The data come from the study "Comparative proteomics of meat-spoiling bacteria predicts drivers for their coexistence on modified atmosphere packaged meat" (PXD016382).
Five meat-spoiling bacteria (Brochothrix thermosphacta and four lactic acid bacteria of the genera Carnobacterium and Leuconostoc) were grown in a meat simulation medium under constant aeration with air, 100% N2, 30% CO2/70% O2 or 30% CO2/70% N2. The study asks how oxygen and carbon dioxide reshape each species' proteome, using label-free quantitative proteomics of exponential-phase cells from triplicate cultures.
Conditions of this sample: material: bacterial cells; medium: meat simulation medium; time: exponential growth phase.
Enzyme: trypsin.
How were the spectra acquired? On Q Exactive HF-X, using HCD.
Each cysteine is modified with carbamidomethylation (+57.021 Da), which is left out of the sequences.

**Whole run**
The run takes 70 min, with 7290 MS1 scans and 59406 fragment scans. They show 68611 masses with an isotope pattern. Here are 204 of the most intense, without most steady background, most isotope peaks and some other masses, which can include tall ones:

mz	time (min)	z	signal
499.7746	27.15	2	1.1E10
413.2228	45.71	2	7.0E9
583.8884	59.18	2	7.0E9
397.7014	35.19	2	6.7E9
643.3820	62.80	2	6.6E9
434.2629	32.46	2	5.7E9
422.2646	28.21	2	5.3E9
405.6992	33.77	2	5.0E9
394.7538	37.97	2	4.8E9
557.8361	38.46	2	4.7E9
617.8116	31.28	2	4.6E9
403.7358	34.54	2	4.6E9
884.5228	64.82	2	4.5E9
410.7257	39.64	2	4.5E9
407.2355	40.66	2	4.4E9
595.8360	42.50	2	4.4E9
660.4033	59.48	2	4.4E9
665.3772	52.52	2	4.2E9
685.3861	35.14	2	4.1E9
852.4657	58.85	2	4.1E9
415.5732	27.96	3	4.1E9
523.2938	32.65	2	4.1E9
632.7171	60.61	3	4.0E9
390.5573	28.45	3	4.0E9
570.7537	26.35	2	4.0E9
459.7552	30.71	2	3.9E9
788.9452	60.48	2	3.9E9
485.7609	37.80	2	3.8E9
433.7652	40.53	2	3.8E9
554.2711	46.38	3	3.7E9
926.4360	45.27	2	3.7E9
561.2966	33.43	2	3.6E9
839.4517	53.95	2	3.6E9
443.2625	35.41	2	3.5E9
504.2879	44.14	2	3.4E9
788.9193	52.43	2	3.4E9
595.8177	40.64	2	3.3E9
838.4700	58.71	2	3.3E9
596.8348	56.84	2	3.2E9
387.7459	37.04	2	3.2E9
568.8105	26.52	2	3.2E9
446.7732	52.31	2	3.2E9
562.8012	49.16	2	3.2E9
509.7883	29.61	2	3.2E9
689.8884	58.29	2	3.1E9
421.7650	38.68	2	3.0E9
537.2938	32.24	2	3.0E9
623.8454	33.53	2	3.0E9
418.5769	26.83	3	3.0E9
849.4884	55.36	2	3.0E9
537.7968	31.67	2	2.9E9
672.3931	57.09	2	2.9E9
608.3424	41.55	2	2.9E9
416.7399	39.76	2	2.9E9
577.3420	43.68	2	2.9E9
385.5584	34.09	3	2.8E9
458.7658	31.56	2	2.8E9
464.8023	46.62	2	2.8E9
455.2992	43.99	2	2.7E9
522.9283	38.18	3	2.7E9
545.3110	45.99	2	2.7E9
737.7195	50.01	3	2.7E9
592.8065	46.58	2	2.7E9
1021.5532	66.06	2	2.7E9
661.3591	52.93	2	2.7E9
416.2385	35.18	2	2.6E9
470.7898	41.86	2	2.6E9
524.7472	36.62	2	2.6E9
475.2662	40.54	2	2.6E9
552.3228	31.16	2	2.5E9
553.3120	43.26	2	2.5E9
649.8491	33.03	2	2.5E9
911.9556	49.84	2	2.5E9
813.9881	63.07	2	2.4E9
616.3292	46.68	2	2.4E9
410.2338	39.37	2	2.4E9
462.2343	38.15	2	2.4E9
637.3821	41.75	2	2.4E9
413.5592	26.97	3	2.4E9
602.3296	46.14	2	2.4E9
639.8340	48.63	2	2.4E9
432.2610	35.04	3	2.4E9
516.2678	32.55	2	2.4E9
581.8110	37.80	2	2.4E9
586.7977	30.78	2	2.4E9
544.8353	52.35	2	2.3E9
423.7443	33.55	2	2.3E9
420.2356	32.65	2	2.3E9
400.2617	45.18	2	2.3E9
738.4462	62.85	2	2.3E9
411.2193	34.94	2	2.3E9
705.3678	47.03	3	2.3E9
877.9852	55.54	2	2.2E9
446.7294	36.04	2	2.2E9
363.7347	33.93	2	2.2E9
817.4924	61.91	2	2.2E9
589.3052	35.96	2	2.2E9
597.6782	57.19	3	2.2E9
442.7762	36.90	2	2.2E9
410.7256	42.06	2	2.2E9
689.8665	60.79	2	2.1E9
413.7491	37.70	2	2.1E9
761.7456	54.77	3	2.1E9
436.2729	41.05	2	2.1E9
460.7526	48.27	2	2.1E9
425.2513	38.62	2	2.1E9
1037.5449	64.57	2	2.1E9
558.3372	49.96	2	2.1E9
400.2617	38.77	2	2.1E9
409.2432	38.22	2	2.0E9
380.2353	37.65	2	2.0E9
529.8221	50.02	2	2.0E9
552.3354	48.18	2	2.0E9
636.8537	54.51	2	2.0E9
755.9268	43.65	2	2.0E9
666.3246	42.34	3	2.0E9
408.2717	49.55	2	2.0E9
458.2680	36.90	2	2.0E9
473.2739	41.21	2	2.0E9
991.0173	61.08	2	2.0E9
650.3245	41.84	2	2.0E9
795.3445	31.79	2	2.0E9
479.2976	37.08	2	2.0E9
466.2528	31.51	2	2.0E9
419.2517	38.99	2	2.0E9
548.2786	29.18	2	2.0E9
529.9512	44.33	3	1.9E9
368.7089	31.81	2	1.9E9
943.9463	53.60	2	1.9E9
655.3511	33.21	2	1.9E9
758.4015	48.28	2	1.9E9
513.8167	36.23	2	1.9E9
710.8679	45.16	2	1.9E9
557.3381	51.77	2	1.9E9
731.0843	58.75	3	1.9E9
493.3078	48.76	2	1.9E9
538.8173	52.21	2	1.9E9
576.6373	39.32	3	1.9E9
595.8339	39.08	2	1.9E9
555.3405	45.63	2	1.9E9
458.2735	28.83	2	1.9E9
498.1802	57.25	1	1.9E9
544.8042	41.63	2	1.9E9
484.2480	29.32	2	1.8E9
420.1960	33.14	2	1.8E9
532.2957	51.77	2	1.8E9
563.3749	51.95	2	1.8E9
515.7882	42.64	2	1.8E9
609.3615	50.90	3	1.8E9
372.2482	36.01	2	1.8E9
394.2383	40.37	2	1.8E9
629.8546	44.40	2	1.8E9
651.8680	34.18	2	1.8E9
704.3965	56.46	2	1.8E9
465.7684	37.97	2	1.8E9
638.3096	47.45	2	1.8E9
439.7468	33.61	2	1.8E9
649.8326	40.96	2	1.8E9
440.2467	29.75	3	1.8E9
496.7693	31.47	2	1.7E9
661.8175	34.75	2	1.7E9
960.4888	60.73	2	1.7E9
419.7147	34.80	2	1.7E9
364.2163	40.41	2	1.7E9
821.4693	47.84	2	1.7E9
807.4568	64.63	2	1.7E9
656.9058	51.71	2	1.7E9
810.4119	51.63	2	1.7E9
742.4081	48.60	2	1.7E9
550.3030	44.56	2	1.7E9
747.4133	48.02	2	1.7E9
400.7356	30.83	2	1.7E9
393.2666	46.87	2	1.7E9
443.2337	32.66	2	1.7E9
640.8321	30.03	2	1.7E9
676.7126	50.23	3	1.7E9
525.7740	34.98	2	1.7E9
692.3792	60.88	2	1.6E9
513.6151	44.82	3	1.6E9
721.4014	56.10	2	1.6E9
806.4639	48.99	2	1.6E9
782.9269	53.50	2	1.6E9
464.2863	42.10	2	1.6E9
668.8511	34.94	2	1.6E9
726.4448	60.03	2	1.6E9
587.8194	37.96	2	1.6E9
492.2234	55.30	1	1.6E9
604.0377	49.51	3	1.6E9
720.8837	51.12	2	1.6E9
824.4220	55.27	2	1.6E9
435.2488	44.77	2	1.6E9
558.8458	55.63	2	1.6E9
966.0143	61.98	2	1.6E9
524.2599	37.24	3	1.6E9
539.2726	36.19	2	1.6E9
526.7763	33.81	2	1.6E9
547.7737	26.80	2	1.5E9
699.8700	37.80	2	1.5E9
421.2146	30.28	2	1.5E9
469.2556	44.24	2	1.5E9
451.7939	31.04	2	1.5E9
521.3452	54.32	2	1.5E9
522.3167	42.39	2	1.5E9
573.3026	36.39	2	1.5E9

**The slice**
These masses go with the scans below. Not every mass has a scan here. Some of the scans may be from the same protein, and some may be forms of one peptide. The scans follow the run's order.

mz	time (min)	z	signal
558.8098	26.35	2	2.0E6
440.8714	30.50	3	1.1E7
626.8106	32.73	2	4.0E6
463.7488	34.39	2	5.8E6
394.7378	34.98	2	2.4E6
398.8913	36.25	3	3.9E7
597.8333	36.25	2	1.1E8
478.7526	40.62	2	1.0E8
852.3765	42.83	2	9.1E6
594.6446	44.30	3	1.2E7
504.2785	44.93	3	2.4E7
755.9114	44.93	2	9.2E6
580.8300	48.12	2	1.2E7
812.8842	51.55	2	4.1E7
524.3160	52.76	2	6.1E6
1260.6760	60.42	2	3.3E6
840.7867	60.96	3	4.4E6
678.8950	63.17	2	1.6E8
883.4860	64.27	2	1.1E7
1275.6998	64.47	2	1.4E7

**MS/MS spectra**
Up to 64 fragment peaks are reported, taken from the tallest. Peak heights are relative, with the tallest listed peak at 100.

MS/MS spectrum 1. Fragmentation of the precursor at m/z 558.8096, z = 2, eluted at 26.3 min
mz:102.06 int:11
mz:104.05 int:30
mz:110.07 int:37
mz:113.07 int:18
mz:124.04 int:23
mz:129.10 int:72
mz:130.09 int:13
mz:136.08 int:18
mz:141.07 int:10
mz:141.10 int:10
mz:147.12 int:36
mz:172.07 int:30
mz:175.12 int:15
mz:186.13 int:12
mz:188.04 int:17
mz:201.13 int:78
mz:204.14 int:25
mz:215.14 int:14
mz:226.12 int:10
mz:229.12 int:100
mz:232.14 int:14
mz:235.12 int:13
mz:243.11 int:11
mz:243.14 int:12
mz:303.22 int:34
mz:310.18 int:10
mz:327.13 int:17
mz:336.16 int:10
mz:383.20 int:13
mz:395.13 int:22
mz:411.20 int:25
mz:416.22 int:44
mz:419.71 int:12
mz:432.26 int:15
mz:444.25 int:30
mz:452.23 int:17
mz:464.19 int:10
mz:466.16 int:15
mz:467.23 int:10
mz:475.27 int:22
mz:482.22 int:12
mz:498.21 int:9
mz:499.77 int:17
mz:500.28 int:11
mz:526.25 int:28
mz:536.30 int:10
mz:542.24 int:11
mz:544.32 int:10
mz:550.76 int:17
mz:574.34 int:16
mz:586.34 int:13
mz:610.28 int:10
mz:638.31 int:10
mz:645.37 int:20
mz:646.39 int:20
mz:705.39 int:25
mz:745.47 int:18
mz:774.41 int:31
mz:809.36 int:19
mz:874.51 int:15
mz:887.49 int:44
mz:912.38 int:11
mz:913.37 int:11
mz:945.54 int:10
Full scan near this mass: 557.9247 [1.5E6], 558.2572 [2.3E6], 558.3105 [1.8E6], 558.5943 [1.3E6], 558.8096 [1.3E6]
Marked peaks: none made
Likeliest peptide: no reliable match

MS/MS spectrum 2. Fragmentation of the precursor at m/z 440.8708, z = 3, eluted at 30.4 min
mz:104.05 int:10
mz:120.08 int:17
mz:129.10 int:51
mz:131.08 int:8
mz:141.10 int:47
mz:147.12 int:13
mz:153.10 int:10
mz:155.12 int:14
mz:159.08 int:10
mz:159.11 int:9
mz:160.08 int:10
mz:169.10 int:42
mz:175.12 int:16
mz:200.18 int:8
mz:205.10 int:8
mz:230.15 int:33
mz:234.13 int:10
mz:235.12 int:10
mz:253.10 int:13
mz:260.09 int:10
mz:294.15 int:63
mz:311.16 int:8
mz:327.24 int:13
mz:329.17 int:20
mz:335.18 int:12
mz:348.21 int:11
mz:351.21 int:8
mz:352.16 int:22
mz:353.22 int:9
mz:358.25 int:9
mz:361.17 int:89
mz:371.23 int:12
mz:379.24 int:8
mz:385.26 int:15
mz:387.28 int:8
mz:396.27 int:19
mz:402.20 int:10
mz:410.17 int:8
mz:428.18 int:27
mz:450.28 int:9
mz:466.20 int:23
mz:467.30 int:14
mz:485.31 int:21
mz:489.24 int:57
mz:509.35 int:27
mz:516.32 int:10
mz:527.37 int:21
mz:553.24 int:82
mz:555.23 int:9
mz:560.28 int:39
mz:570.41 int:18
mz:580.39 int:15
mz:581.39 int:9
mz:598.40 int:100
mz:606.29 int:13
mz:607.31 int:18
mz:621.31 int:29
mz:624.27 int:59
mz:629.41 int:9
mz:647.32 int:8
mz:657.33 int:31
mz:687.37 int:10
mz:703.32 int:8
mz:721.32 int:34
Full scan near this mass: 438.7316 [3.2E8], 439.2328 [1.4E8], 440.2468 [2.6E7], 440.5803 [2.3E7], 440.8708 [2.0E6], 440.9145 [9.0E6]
Marked peaks: 621.31: y5 | 120.08: Imm-F | 175.12: y1 | 234.13: a2 | 104.05: Imm-M | 311.16: y5++
Likeliest peptide: NFGM[+15.9949]PHPEGYR - 60% / something else - 40%
Source protein: Acetyl-coenzyme A carboxylase carboxyl transferase subunit alpha (accA, A0A1D2LE85), if the peptide is right

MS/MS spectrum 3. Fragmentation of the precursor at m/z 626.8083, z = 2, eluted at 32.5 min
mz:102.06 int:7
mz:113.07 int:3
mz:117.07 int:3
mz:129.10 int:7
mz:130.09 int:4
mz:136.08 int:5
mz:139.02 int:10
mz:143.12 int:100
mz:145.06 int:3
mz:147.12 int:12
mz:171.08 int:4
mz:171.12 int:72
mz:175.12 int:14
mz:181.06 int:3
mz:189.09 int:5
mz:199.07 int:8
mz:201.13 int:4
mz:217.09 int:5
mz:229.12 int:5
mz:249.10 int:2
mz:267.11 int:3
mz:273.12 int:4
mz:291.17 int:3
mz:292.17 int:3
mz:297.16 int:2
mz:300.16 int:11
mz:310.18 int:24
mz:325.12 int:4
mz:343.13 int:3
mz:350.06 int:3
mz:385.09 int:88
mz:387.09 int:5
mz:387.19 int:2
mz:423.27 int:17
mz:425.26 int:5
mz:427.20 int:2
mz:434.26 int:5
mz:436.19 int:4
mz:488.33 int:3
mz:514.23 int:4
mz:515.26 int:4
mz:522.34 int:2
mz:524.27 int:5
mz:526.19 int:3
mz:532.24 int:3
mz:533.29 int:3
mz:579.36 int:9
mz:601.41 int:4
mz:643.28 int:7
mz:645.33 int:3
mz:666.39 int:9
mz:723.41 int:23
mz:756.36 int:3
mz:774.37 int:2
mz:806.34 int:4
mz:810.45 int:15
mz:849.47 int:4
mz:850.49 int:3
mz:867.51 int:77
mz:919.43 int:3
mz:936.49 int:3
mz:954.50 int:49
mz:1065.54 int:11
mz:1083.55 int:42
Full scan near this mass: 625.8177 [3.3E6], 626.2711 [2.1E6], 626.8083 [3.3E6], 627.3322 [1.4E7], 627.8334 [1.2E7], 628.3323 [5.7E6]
Marked peaks: none made
Likeliest peptide: unidentified

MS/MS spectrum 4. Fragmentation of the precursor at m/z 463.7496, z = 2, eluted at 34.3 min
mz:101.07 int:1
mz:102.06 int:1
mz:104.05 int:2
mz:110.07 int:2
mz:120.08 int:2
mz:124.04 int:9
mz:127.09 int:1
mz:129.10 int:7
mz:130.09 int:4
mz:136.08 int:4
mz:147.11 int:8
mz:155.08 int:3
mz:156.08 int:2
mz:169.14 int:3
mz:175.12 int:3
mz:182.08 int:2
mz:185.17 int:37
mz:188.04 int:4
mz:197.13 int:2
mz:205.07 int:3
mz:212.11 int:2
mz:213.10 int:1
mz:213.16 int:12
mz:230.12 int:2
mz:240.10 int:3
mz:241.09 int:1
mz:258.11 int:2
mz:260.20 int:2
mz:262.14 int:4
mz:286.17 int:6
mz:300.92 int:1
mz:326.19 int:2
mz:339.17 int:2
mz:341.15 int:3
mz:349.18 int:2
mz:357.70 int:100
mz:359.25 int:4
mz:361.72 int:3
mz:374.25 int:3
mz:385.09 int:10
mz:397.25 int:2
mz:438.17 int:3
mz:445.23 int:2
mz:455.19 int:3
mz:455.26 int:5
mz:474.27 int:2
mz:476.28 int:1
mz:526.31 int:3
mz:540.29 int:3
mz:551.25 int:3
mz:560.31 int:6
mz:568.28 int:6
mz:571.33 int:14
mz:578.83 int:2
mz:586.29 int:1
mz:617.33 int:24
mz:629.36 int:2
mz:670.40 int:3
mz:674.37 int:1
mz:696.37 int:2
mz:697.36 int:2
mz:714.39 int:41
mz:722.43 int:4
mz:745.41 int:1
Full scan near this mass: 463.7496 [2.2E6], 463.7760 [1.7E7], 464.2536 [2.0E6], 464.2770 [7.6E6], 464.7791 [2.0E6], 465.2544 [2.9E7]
Marked peaks: 714.39: b7 | 722.43: y7 | 361.72: y7++ | 526.31: y5 | 205.07: b2 | 156.08: y1 | 104.05: Imm-M | 326.19: y3 | 110.07: Imm-H | 696.37: b7-H2O | 213.10: y2
Likeliest peptide: GM[+15.9949]PVTVIGH - 95%
Source protein: Acetyl-coenzyme A carboxylase carboxyl transferase subunit alpha (accA, A0A1D2LE85)

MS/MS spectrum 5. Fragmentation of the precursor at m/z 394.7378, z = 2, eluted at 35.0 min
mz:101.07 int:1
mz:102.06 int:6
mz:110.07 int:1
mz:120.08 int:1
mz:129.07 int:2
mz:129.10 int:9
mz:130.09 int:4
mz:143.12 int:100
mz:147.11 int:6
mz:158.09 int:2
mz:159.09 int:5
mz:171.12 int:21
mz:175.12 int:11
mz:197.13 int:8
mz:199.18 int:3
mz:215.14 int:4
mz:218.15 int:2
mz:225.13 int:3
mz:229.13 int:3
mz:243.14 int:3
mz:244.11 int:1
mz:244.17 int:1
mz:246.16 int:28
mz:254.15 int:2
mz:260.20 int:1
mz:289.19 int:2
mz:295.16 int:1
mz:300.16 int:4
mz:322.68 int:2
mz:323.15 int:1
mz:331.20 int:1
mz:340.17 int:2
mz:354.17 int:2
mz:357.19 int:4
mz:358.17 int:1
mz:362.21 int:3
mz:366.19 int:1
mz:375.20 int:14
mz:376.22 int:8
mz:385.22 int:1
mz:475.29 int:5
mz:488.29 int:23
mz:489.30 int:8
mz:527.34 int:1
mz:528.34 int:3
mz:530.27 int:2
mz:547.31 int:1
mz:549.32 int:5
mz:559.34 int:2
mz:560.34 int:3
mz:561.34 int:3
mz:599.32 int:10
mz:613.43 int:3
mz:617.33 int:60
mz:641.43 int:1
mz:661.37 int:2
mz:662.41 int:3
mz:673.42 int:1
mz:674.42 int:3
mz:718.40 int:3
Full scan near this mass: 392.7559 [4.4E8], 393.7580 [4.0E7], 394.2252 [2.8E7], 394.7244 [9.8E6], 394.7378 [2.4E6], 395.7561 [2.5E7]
Marked peaks: 129.10: y1-H2O | 376.22: y4 | 147.11: y1 | 102.06: a1 | 130.09: y1-NH3 | 300.16: b3 | 218.15: y2 | 289.19: y3
Likeliest peptide: EGILSAAK - 85% / something else - 15%
Source protein: SAM-dependent methyltransferase (CNY62_08120, A0A1D2LX68)

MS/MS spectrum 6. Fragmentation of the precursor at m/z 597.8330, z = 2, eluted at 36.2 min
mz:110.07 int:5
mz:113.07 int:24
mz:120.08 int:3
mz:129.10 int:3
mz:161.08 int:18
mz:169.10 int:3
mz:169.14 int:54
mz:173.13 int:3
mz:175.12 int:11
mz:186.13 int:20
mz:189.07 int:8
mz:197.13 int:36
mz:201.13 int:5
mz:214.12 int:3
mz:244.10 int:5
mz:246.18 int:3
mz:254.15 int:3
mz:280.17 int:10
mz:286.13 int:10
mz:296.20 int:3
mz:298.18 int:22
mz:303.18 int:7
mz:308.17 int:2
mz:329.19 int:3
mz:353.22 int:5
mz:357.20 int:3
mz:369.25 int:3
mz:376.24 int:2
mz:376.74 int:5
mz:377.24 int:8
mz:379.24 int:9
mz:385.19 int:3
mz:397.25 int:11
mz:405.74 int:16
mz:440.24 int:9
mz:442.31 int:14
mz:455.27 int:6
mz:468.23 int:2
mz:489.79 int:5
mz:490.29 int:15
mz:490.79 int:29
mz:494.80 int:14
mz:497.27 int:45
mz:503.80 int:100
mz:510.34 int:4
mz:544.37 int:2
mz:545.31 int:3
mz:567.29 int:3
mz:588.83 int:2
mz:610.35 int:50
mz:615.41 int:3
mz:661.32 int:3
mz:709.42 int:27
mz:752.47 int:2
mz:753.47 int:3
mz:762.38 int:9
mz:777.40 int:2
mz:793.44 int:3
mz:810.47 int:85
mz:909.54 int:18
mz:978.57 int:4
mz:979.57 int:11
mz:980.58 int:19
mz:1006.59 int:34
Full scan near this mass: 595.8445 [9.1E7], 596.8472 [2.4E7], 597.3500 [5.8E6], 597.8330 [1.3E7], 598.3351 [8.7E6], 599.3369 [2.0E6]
Marked peaks: 503.80: y9++ | 810.47: y7 | 169.14: int PV-CO | 610.35: y5 | 497.27: y4 | 197.13: int PV | 1006.59: y9 | 709.42: y6 | 298.18: int PVT | 161.08: a2 | 909.54: y8 | 405.74: y7++ | 494.80: y9-H2O++ | 397.25: int PVTV | 175.12: y1 | 286.13: b3 | 280.17: int PVT-H2O | 440.24: y3 | 189.07: b2 | 303.18: y2 | 455.27: y8++ | 201.13: int VT | 110.07: Imm-H | 510.34: int PVTVI | 385.19: b4 | 793.44: y7-NH3 | 173.13: int VT-CO | 308.17: int IGH | 468.23: b5-H2O | 588.83: parent-H2O++
Likeliest peptide: GMPVTVIGHQR - 99%
Source protein: Acetyl-coenzyme A carboxylase carboxyl transferase subunit alpha (accA, A0A1D2LE85)

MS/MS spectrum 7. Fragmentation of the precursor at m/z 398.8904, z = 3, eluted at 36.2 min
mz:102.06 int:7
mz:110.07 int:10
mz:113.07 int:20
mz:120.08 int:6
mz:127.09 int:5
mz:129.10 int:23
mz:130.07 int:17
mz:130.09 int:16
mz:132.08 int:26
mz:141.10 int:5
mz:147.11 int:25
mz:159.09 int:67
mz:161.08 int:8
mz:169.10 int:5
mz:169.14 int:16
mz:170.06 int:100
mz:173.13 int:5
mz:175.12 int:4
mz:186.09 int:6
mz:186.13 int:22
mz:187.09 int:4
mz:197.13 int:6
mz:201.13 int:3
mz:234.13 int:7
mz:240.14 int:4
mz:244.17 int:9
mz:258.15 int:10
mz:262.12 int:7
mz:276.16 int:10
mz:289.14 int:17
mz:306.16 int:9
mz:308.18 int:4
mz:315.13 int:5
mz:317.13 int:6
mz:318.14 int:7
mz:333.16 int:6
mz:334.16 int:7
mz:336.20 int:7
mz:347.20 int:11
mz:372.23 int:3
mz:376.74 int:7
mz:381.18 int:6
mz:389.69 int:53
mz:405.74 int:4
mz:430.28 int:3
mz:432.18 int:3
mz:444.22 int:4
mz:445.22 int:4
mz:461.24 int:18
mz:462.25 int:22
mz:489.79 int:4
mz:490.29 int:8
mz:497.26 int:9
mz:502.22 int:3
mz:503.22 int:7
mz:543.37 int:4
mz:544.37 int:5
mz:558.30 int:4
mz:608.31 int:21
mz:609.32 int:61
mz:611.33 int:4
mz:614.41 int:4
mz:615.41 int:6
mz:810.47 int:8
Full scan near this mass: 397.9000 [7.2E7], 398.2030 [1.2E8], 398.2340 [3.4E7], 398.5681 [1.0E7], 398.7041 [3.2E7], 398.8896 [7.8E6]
Marked peaks: 110.07: Imm-H | 497.26: y4 | 810.47: y7 | 161.08: a2 | 405.74: y7++ | 175.12: y1
Likeliest peptide: GMPVTVIGHQR - 45% / something else - 55%
Source protein: Acetyl-coenzyme A carboxylase carboxyl transferase subunit alpha (accA, A0A1D2LE85), if the peptide is right

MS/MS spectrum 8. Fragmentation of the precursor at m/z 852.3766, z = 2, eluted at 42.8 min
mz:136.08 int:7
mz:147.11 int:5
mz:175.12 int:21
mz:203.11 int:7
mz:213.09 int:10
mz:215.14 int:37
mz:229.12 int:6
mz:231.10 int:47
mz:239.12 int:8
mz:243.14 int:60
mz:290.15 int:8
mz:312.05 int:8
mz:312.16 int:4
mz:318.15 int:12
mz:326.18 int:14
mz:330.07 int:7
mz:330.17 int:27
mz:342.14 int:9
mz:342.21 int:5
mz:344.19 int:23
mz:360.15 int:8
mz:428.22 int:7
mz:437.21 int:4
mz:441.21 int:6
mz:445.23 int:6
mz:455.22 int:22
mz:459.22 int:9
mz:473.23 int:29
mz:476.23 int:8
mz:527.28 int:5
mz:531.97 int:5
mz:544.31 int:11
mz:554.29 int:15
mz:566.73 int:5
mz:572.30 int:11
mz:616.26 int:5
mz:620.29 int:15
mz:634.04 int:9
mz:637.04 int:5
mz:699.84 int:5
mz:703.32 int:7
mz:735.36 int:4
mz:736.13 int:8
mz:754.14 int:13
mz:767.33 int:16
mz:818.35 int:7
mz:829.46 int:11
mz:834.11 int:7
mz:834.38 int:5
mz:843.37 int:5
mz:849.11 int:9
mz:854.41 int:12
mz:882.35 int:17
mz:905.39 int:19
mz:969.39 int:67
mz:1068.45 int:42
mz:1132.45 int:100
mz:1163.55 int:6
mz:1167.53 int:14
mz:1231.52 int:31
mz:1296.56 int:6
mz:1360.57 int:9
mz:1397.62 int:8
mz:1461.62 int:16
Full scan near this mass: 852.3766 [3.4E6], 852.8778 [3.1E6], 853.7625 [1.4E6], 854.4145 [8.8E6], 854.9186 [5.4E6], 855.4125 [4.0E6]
Marked peaks: 1132.45: y9 | 969.39: y8 | 243.14: b2 | 231.10: int ET | 1068.45: y9-CH4SO | 215.14: a2 | 1231.52: y10 | 473.23: b4 | 330.17: int TEV | 344.19: b3 | 455.22: b4-H2O | 175.12: y1 | 905.39: y8-CH4SO | 882.35: y7 | 767.33: y6 | 1461.62: y12 | 554.29: b5-H2O | 620.29: y5 | 1167.53: y10-CH4SO | 326.18: b3-H2O | 544.31: a5 | 572.30: b5 | 213.09: int ET-H2O | 459.22: int ETEV | 1360.57: y11 | 342.14: int ETE-H2O | 360.15: int ETE | 290.15: y2 | 1397.62: y12-CH4SO | 476.23: y3 | 703.32: y6-CH4SO | 818.35: y7-CH4SO | 136.08: Imm-Y | 203.11: int ET-CO | 445.23: a4 | 229.12: int EV | 1296.56: y11-CH4SO | 566.73: y9++ | 616.26: y10++ | 843.37: parent-H2O++ | 312.16: int TEV-H2O
Likeliest peptide: LETEVYSDM[+15.9949]GSWDR - 99%
Source protein: Acetyl-coenzyme A carboxylase carboxyl transferase subunit alpha (accA, A0A1D2LE85)

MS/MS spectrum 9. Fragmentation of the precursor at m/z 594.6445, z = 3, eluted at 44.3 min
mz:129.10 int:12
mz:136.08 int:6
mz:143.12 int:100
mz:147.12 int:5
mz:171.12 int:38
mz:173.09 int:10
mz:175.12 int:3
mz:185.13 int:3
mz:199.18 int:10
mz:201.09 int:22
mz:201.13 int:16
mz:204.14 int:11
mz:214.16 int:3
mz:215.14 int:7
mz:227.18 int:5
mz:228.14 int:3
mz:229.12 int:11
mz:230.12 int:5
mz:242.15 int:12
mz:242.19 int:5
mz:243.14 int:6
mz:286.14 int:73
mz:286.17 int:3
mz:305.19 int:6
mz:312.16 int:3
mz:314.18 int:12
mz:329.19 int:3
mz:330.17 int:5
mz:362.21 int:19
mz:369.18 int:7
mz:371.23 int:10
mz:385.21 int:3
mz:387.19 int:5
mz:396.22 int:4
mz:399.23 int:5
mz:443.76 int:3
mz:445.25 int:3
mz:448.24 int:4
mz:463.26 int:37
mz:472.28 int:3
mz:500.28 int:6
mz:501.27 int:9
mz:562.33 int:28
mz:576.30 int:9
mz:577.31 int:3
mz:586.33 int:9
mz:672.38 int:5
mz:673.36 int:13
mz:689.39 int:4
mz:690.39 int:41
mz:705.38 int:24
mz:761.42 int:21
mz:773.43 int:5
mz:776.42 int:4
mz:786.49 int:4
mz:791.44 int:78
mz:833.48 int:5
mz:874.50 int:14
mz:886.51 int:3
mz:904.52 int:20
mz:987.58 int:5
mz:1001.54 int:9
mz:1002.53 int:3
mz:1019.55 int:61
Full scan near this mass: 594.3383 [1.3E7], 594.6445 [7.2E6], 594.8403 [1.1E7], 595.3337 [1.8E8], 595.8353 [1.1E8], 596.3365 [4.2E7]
Marked peaks: none made
Likeliest peptide: no peptide assigned

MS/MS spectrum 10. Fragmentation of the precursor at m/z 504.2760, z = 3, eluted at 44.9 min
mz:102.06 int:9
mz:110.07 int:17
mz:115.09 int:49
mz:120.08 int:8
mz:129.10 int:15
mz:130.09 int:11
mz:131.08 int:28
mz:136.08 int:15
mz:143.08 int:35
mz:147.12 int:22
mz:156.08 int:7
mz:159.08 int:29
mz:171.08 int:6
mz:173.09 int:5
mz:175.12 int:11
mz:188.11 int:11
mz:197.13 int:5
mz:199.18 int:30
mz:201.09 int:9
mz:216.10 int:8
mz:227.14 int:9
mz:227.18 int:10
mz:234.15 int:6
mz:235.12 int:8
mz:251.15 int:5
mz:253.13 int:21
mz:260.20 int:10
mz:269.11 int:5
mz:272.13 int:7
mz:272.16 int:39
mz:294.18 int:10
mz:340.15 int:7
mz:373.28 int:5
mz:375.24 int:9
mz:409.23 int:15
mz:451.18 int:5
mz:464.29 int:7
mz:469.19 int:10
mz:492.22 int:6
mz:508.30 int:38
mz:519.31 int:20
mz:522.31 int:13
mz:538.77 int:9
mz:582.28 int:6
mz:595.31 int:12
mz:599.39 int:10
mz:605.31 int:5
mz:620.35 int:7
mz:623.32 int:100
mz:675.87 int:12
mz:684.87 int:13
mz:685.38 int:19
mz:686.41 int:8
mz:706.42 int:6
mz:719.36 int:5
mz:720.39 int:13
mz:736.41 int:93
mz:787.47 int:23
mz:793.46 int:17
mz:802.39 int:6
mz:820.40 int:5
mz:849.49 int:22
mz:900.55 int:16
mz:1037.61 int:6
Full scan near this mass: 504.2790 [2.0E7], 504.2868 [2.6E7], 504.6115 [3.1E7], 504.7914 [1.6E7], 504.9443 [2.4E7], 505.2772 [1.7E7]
Marked peaks: 115.09: a2 | 143.08: b2 | 787.47: y7 | 147.12: y1 | 519.31: y9++ | 685.38: y12++ isotope | 110.07: Imm-H | 900.55: y8 | 129.10: y1-H2O | 684.87: y12++ | 720.39: y13++ | 675.87: y12-H2O++ | 130.09: y1-NH3 | 260.20: y2 | 469.19: int EAMH | 599.39: y5 | 102.06: Imm-E | 686.41: y6 | 620.35: y11++ | 340.15: int AMH | 272.13: b3 | 1037.61: y9 | 373.28: y3
Likeliest peptide: AAEAMHITSPELLK - 99%
Source protein: Acetyl-coenzyme A carboxylase carboxyl transferase subunit alpha (accA, A0A1D2LE85)
Probably co-isolated: SAIIDVYAR, charge 2, m/z 504.29; its peaks: 159.08: b2 | 175.12: y1 | 272.16: b3 | 409.23: y3 | 508.30: y4 | 623.32: y5 | 736.41: y6 | 849.49: y7

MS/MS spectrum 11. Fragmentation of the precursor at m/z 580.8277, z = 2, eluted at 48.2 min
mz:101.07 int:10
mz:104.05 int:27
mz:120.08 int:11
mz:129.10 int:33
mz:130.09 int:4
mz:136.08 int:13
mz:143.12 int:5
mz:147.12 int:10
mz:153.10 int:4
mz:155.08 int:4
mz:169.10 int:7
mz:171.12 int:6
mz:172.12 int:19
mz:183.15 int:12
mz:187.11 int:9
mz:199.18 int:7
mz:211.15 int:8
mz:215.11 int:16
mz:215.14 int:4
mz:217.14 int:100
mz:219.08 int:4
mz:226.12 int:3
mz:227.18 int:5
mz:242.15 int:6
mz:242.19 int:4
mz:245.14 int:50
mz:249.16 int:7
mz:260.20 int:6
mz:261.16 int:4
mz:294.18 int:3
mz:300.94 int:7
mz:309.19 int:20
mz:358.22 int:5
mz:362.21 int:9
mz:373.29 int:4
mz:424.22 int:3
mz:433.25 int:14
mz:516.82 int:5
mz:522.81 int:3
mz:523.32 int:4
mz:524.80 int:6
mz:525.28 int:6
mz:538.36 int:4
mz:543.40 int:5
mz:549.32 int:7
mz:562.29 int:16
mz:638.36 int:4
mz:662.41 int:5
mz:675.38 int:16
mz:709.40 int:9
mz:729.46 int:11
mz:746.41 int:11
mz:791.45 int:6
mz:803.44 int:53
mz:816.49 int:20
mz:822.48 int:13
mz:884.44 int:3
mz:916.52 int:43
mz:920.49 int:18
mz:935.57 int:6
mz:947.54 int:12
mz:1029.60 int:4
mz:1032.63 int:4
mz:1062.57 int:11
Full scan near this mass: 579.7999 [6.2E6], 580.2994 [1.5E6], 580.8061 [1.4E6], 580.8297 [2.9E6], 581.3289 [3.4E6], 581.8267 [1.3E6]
Marked peaks: 217.14: a2 | 803.44: y9 | 245.14: b2 | 916.52: y10 | 129.10: y1-H2O | 104.05: Imm-M | 675.38: y7 | 562.29: y6 | 433.25: y5 | 746.41: y8 | 147.12: y1 | 362.21: y4 | 199.18: int LL-CO | 171.12: int LG | 242.15: int LGA | 358.22: b3 | 227.18: int LL | 143.12: int LG-CO | 130.09: y1-NH3 | 1029.60: y11
Likeliest peptide: MLLGAIEAGGTK - 99%
Source protein: fructokinase (CNY62_00330, A0A1D2LYI5)

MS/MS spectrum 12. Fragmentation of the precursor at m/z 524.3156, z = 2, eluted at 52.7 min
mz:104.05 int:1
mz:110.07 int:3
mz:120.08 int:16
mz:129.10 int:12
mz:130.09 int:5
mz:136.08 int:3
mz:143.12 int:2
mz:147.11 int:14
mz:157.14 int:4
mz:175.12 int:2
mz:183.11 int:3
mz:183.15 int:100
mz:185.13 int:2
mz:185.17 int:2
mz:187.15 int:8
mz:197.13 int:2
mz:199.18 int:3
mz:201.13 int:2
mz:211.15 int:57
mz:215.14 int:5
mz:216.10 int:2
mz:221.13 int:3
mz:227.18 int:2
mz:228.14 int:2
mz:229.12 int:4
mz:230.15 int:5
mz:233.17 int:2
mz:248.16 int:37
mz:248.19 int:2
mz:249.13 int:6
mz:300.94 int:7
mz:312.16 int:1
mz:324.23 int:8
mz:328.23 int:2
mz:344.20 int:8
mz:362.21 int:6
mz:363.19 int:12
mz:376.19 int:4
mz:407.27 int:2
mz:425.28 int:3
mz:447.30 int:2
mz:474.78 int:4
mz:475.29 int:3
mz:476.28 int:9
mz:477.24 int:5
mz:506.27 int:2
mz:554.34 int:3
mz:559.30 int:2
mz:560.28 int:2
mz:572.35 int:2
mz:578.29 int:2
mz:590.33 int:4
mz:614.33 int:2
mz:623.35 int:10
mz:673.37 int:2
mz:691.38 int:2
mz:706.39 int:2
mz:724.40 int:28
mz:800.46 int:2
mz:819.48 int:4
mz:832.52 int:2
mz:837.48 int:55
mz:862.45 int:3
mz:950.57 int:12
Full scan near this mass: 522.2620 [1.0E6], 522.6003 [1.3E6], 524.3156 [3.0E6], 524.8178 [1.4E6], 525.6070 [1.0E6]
Marked peaks: 183.15: a2 | 211.15: b2 | 837.48: y7 | 248.16: y2 | 724.40: y6 | 120.08: Imm-F | 147.11: y1 | 363.19: y3 | 950.57: y8 | 129.10: y1-H2O | 623.35: y5 | 476.28: y4 | 324.23: b3 | 187.15: int IT-CO | 344.20: int ITF-H2O | 249.13: int TF | 362.21: int ITF | 215.14: int IT | 130.09: y1-NH3 | 230.15: y2-H2O | 376.19: int FID | 819.48: y7-H2O | 229.12: int ID | 199.18: int II-CO | 221.13: int TF-CO | 425.28: b4 | 554.34: b5-H2O | 800.46: b7 | 201.13: int ID-CO | 227.18: int II | 706.39: y6-H2O | 407.27: b4-H2O | 328.23: int IIT | 197.13: int IT-H2O | 572.35: b5
Likeliest peptide: PIITFIDTK - 99%
Source protein: Acetyl-coenzyme A carboxylase carboxyl transferase subunit alpha (accA, A0A1D2LE85)

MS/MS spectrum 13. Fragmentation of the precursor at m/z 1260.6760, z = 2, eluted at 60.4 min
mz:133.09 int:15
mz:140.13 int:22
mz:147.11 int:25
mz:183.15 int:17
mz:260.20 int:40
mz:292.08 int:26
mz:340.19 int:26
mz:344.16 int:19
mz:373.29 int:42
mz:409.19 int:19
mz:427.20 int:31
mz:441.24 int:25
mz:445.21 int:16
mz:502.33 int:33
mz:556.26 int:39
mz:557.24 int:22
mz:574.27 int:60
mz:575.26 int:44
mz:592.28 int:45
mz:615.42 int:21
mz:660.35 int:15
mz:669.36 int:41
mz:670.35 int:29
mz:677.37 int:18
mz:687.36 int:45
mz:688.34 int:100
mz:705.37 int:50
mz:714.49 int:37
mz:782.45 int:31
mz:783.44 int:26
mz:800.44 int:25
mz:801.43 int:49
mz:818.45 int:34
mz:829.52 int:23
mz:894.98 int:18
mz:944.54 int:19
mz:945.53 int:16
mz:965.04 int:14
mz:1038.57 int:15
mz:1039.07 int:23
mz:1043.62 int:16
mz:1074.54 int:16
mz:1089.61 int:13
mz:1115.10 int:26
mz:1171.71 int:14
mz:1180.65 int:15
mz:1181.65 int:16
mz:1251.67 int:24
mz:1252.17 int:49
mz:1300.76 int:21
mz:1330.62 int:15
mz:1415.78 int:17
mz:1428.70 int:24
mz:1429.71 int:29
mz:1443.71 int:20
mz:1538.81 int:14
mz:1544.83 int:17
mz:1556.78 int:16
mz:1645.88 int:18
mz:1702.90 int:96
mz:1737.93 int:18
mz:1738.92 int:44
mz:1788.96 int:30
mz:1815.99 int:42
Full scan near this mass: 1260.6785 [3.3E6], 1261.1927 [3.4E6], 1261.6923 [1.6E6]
Marked peaks: 688.34: b7-NH3 | 1702.90: y15 | 574.27: b6-H2O | 705.37: b7 | 801.43: b8-NH3 | 1252.17: parent-NH3++ | 687.36: b7-H2O | 592.28: b6 | 575.26: b6-NH3 | 373.29: y3 | 1815.99: y16 | 260.20: y2 | 714.49: y6 | 818.45: b8 | 502.33: y4 | 427.20: b5-H2O | 800.44: b8-H2O | 147.11: y1 | 1251.67: parent-H2O++ | 1039.07: y18++ isotope | 829.52: y7 | 615.42: y5 | 1300.76: y11 | 344.16: b4 | 944.54: y8 | 677.37: a7 | 1645.88: y14 | 1544.83: y13 | 1415.78: y12 | 1074.54: b20++ | 445.21: b5 | 1043.62: y9 | 1038.57: y18++ | 1171.71: y10 | 965.04: y17++
Likeliest peptide: AGNTTFIIGTEDEKVDDVLEIIK - 99%
Source protein: Signal transduction receptor, cyclic di-AMP binding (darA, A0A1D2KF89)

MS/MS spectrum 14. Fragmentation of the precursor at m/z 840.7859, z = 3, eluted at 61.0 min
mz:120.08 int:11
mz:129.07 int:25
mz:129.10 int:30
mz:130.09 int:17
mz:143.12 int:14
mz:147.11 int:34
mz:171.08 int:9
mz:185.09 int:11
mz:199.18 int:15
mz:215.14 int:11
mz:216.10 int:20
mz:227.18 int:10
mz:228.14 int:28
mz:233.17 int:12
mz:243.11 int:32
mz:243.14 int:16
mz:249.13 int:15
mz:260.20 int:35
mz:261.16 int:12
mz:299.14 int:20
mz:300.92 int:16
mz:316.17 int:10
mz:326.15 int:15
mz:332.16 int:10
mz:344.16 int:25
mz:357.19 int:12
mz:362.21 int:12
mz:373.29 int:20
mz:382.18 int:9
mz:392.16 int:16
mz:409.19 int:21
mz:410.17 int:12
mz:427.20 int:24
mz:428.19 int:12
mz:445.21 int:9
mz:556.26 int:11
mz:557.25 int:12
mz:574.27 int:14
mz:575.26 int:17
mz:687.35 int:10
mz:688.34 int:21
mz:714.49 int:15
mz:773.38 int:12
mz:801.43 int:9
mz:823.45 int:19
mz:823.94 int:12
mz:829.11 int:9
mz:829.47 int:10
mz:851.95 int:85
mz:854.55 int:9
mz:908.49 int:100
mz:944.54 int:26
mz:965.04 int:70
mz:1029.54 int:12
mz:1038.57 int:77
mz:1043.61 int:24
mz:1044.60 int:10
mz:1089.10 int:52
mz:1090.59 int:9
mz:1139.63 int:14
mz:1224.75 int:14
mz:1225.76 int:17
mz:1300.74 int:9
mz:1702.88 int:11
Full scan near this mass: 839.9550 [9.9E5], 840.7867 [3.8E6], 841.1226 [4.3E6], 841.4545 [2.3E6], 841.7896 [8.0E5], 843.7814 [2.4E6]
The same neutral mass as scan 13, at another charge. The peaks in common include scan 13's y3, y6, y8, y9, y11, y15, y17++ and y18++.
Marked peaks: 908.49: y16++ | 851.95: y15++ | 1038.57: y18++ | 965.04: y17++ | 1089.10: y19++ | 260.20: y2 | 147.11: y1 | 243.11: b3 | 129.10: y1-H2O | 944.54: y8 | 344.16: b4 | 129.07: b2 | 427.20: b5-H2O | 1043.61: y9 | 688.34: b7-NH3 | 216.10: int NT | 373.29: y3 | 130.09: y1-NH3 | 575.26: b6-NH3 | 243.14: int LE | 249.13: int TF | 326.15: b4-H2O | 714.49: y6 | 199.18: int II-CO | 1139.63: y20++ | 574.27: b6-H2O | 362.21: int TFI | 261.16: int FI | 233.17: int FI-CO | 1702.88: y15 | 120.08: Imm-F | 215.14: int LE-CO | 316.17: a4 | 687.35: b7-H2O | 227.18: int II | 1300.74: y11 | 445.21: b5
Likeliest peptide: AGNTTFIIGTEDEKVDDVLEIIK - 99%
Source protein: Signal transduction receptor, cyclic di-AMP binding (darA, A0A1D2KF89)

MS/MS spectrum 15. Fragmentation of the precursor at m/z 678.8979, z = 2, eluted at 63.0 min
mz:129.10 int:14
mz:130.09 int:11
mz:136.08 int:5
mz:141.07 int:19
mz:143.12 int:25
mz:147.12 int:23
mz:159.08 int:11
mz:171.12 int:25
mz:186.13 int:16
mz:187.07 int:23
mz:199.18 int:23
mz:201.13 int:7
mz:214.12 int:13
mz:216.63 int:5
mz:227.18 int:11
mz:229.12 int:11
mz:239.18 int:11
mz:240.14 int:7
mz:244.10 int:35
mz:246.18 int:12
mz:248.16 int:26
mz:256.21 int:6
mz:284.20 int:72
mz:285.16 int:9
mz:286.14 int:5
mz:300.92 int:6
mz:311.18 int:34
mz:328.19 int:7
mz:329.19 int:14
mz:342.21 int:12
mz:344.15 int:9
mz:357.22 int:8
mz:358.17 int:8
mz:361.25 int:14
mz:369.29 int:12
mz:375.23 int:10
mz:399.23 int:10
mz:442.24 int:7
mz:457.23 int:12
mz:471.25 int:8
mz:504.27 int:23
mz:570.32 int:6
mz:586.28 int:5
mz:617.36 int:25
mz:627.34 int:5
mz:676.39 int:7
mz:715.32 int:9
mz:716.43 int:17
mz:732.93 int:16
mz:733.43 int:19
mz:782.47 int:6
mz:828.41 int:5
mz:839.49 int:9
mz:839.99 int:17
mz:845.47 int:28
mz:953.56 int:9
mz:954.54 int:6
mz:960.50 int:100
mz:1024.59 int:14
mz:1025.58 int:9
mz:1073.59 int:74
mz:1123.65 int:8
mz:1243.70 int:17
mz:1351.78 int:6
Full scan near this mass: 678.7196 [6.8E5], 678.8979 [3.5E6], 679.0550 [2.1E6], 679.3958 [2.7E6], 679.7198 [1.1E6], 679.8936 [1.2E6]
Marked peaks: 960.50: y8 | 1073.59: y9 | 284.20: b3 | 845.47: y7 | 143.12: a2 | 171.12: b2 | 617.36: y5 | 504.27: y4 | 199.18: int II-CO | 147.12: y1 | 1243.70: y11 | 716.43: y6 | 129.10: y1-H2O | 342.21: int IID | 246.18: y2 | 457.23: int IDEV | 229.12: int ID | 130.09: y1-NH3 | 227.18: int II | 375.23: y3 | 399.23: int GIID | 344.15: int DEV | 357.22: y3-H2O | 471.25: int IIDE | 358.17: int IDE | 201.13: int ID-CO | 256.21: a3
Likeliest peptide: LGIIDEVIEEVK - 99%
Source protein: Acetyl-coenzyme A carboxylase carboxyl transferase subunit alpha (accA, A0A1D2LE85)
Probably co-isolated: ADGINVLDIVAHDNLIITK, charge 3, m/z 678.72; its peaks: 187.07: b2 | 244.10: b3 | 248.16: y2 | 361.25: y3 | 953.56: y8 | 1024.59: y9 | 1351.78: y12

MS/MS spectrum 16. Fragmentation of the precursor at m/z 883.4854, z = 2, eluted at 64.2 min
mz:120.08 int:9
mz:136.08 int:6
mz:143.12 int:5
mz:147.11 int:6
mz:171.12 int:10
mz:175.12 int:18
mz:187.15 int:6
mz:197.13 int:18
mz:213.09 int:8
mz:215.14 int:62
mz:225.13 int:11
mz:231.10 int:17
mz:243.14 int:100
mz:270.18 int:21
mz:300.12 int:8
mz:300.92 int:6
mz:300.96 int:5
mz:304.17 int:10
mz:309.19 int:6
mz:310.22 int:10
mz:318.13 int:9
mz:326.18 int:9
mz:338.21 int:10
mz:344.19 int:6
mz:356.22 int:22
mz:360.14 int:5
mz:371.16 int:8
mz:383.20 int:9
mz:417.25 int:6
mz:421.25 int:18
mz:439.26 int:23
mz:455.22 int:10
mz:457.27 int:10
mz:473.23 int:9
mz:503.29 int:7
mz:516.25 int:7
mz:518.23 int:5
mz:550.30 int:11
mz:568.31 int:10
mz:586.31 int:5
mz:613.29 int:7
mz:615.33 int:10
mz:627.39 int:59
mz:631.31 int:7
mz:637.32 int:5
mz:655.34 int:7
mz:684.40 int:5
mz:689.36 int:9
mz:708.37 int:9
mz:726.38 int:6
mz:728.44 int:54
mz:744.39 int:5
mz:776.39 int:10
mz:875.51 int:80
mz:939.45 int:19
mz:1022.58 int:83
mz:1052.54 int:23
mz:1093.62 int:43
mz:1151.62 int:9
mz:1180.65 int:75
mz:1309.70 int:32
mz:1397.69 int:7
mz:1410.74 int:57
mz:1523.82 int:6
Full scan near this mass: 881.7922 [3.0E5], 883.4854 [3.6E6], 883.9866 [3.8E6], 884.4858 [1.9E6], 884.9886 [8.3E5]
Marked peaks: 243.14: b2 | 1022.58: y8 | 875.51: y7 | 1180.65: y10 | 215.14: a2 | 627.39: y5 | 1410.74: y12 | 728.44: y6 | 1093.62: y9 | 1309.70: y11 | 439.26: b4-H2O | 356.22: b3 | 175.12: y1 | 231.10: int TE | 225.13: b2-H2O | 568.31: b5-H2O | 304.17: y2 | 338.21: b3-H2O | 457.27: b4 | 326.18: int ITE-H2O | 120.08: Imm-F | 318.13: int TES | 300.12: int TES-H2O | 213.09: int TE-H2O | 726.38: b7-H2O | 417.25: y3 | 344.19: int ITE | 1523.82: y13 | 744.39: b7 | 586.31: b5
Likeliest peptide: ELITESAFFTPLLER - 99%
Source protein: SAM-dependent methyltransferase (CNY62_08120, A0A1D2LX68)

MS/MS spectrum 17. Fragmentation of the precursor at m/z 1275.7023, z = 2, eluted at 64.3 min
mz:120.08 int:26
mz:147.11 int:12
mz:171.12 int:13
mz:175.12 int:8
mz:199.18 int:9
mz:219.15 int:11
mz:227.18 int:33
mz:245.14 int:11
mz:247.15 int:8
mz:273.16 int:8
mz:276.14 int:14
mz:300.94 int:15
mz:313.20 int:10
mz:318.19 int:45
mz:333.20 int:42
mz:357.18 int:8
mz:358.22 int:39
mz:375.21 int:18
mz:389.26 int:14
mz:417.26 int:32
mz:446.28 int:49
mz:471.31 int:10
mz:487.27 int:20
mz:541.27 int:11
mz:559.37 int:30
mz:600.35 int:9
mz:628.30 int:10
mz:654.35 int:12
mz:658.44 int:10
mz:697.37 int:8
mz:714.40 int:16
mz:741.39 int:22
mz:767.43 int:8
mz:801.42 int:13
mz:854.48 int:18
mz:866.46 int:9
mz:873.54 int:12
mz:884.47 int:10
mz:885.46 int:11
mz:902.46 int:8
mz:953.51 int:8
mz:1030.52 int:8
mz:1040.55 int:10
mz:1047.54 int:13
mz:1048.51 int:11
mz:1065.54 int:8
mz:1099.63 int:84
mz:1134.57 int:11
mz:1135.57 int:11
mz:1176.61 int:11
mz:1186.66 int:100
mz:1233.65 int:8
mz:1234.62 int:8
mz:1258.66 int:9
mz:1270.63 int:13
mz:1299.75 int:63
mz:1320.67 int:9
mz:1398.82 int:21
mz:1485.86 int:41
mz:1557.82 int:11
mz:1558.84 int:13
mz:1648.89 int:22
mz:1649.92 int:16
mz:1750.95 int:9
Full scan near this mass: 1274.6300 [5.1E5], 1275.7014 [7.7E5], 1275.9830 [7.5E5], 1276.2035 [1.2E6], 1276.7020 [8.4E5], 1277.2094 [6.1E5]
Marked peaks: 1186.66: y11 | 1099.63: y10 | 1299.75: y12 | 446.28: y3 | 333.20: y2 | 1485.86: y14 | 358.22: b3 | 227.18: b2 | 559.37: y4 | 1398.82: y13 | 487.27: int LMLE | 714.40: b6 | 171.12: int AV | 1047.54: b9-H2O | 801.42: b7 | 873.54: y8 | 147.11: y1 | 1048.51: b9-NH3 | 541.27: int PESGAV | 1135.57: b10-H2O isotope | 885.46: b8-NH3 | 1134.57: b10-H2O | 245.14: int LM | 658.44: y5 | 884.47: b8-H2O | 1040.55: y19++ | 471.31: b4 | 600.35: b5 | 199.18: a2 | 1233.65: b11-H2O | 357.18: int LEN | 1234.62: b11-NH3 | 1065.54: b9 | 697.37: b6-NH3
Likeliest peptide: ILMLENSTYSVISPESGAVILWK - 99%
Source protein: Acetyl-coenzyme A carboxylase carboxyl transferase subunit alpha (accA, A0A1D2LE85)

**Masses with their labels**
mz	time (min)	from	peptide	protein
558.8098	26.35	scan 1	unlabelled	-
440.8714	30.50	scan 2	NFGM[+15.9949]PHPEGYR (uncertain)	accA, if the peptide is right
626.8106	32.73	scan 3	unlabelled	-
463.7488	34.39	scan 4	GM[+15.9949]PVTVIGH	accA
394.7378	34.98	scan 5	EGILSAAK	SAM-dependent methyltransferase (A0A1D2LX68)
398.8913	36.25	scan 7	GMPVTVIGHQR (only a guess)	accA, if the peptide is right
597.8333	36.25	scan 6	GMPVTVIGHQR	accA
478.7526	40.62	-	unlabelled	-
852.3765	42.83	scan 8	LETEVYSDM[+15.9949]GSWDR	accA
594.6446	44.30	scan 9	unlabelled	-
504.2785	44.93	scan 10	AAEAMHITSPELLK	accA
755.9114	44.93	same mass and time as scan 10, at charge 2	AAEAMHITSPELLK	accA
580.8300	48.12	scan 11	MLLGAIEAGGTK	fructokinase (A0A1D2LYI5)
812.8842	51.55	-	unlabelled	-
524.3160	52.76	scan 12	PIITFIDTK	accA
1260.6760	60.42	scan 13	AGNTTFIIGTEDEKVDDVLEIIK	darA
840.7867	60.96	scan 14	AGNTTFIIGTEDEKVDDVLEIIK	darA
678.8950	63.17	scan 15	LGIIDEVIEEVK	accA
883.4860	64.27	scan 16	ELITESAFFTPLLER	SAM-dependent methyltransferase (A0A1D2LX68)
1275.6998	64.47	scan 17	ILMLENSTYSVISPESGAVILWK	accA

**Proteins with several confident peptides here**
- Scans 4, 6, 8, 10, 12, 15 and 17: 7 peptides of Acetyl-coenzyme A carboxylase carboxyl transferase subunit alpha (accA, A0A1D2LE85). These scans cover residues 46-59, 106-116, 152-160, 213-235 and 243-268 of its 318 residues. Scans 2 and 7 may belong here too.
- Scans 5 and 16: 2 peptides of SAM-dependent methyltransferase (CNY62_08120, A0A1D2LX68). These scans cover residues 70-84 and 133-140 of its 285 residues.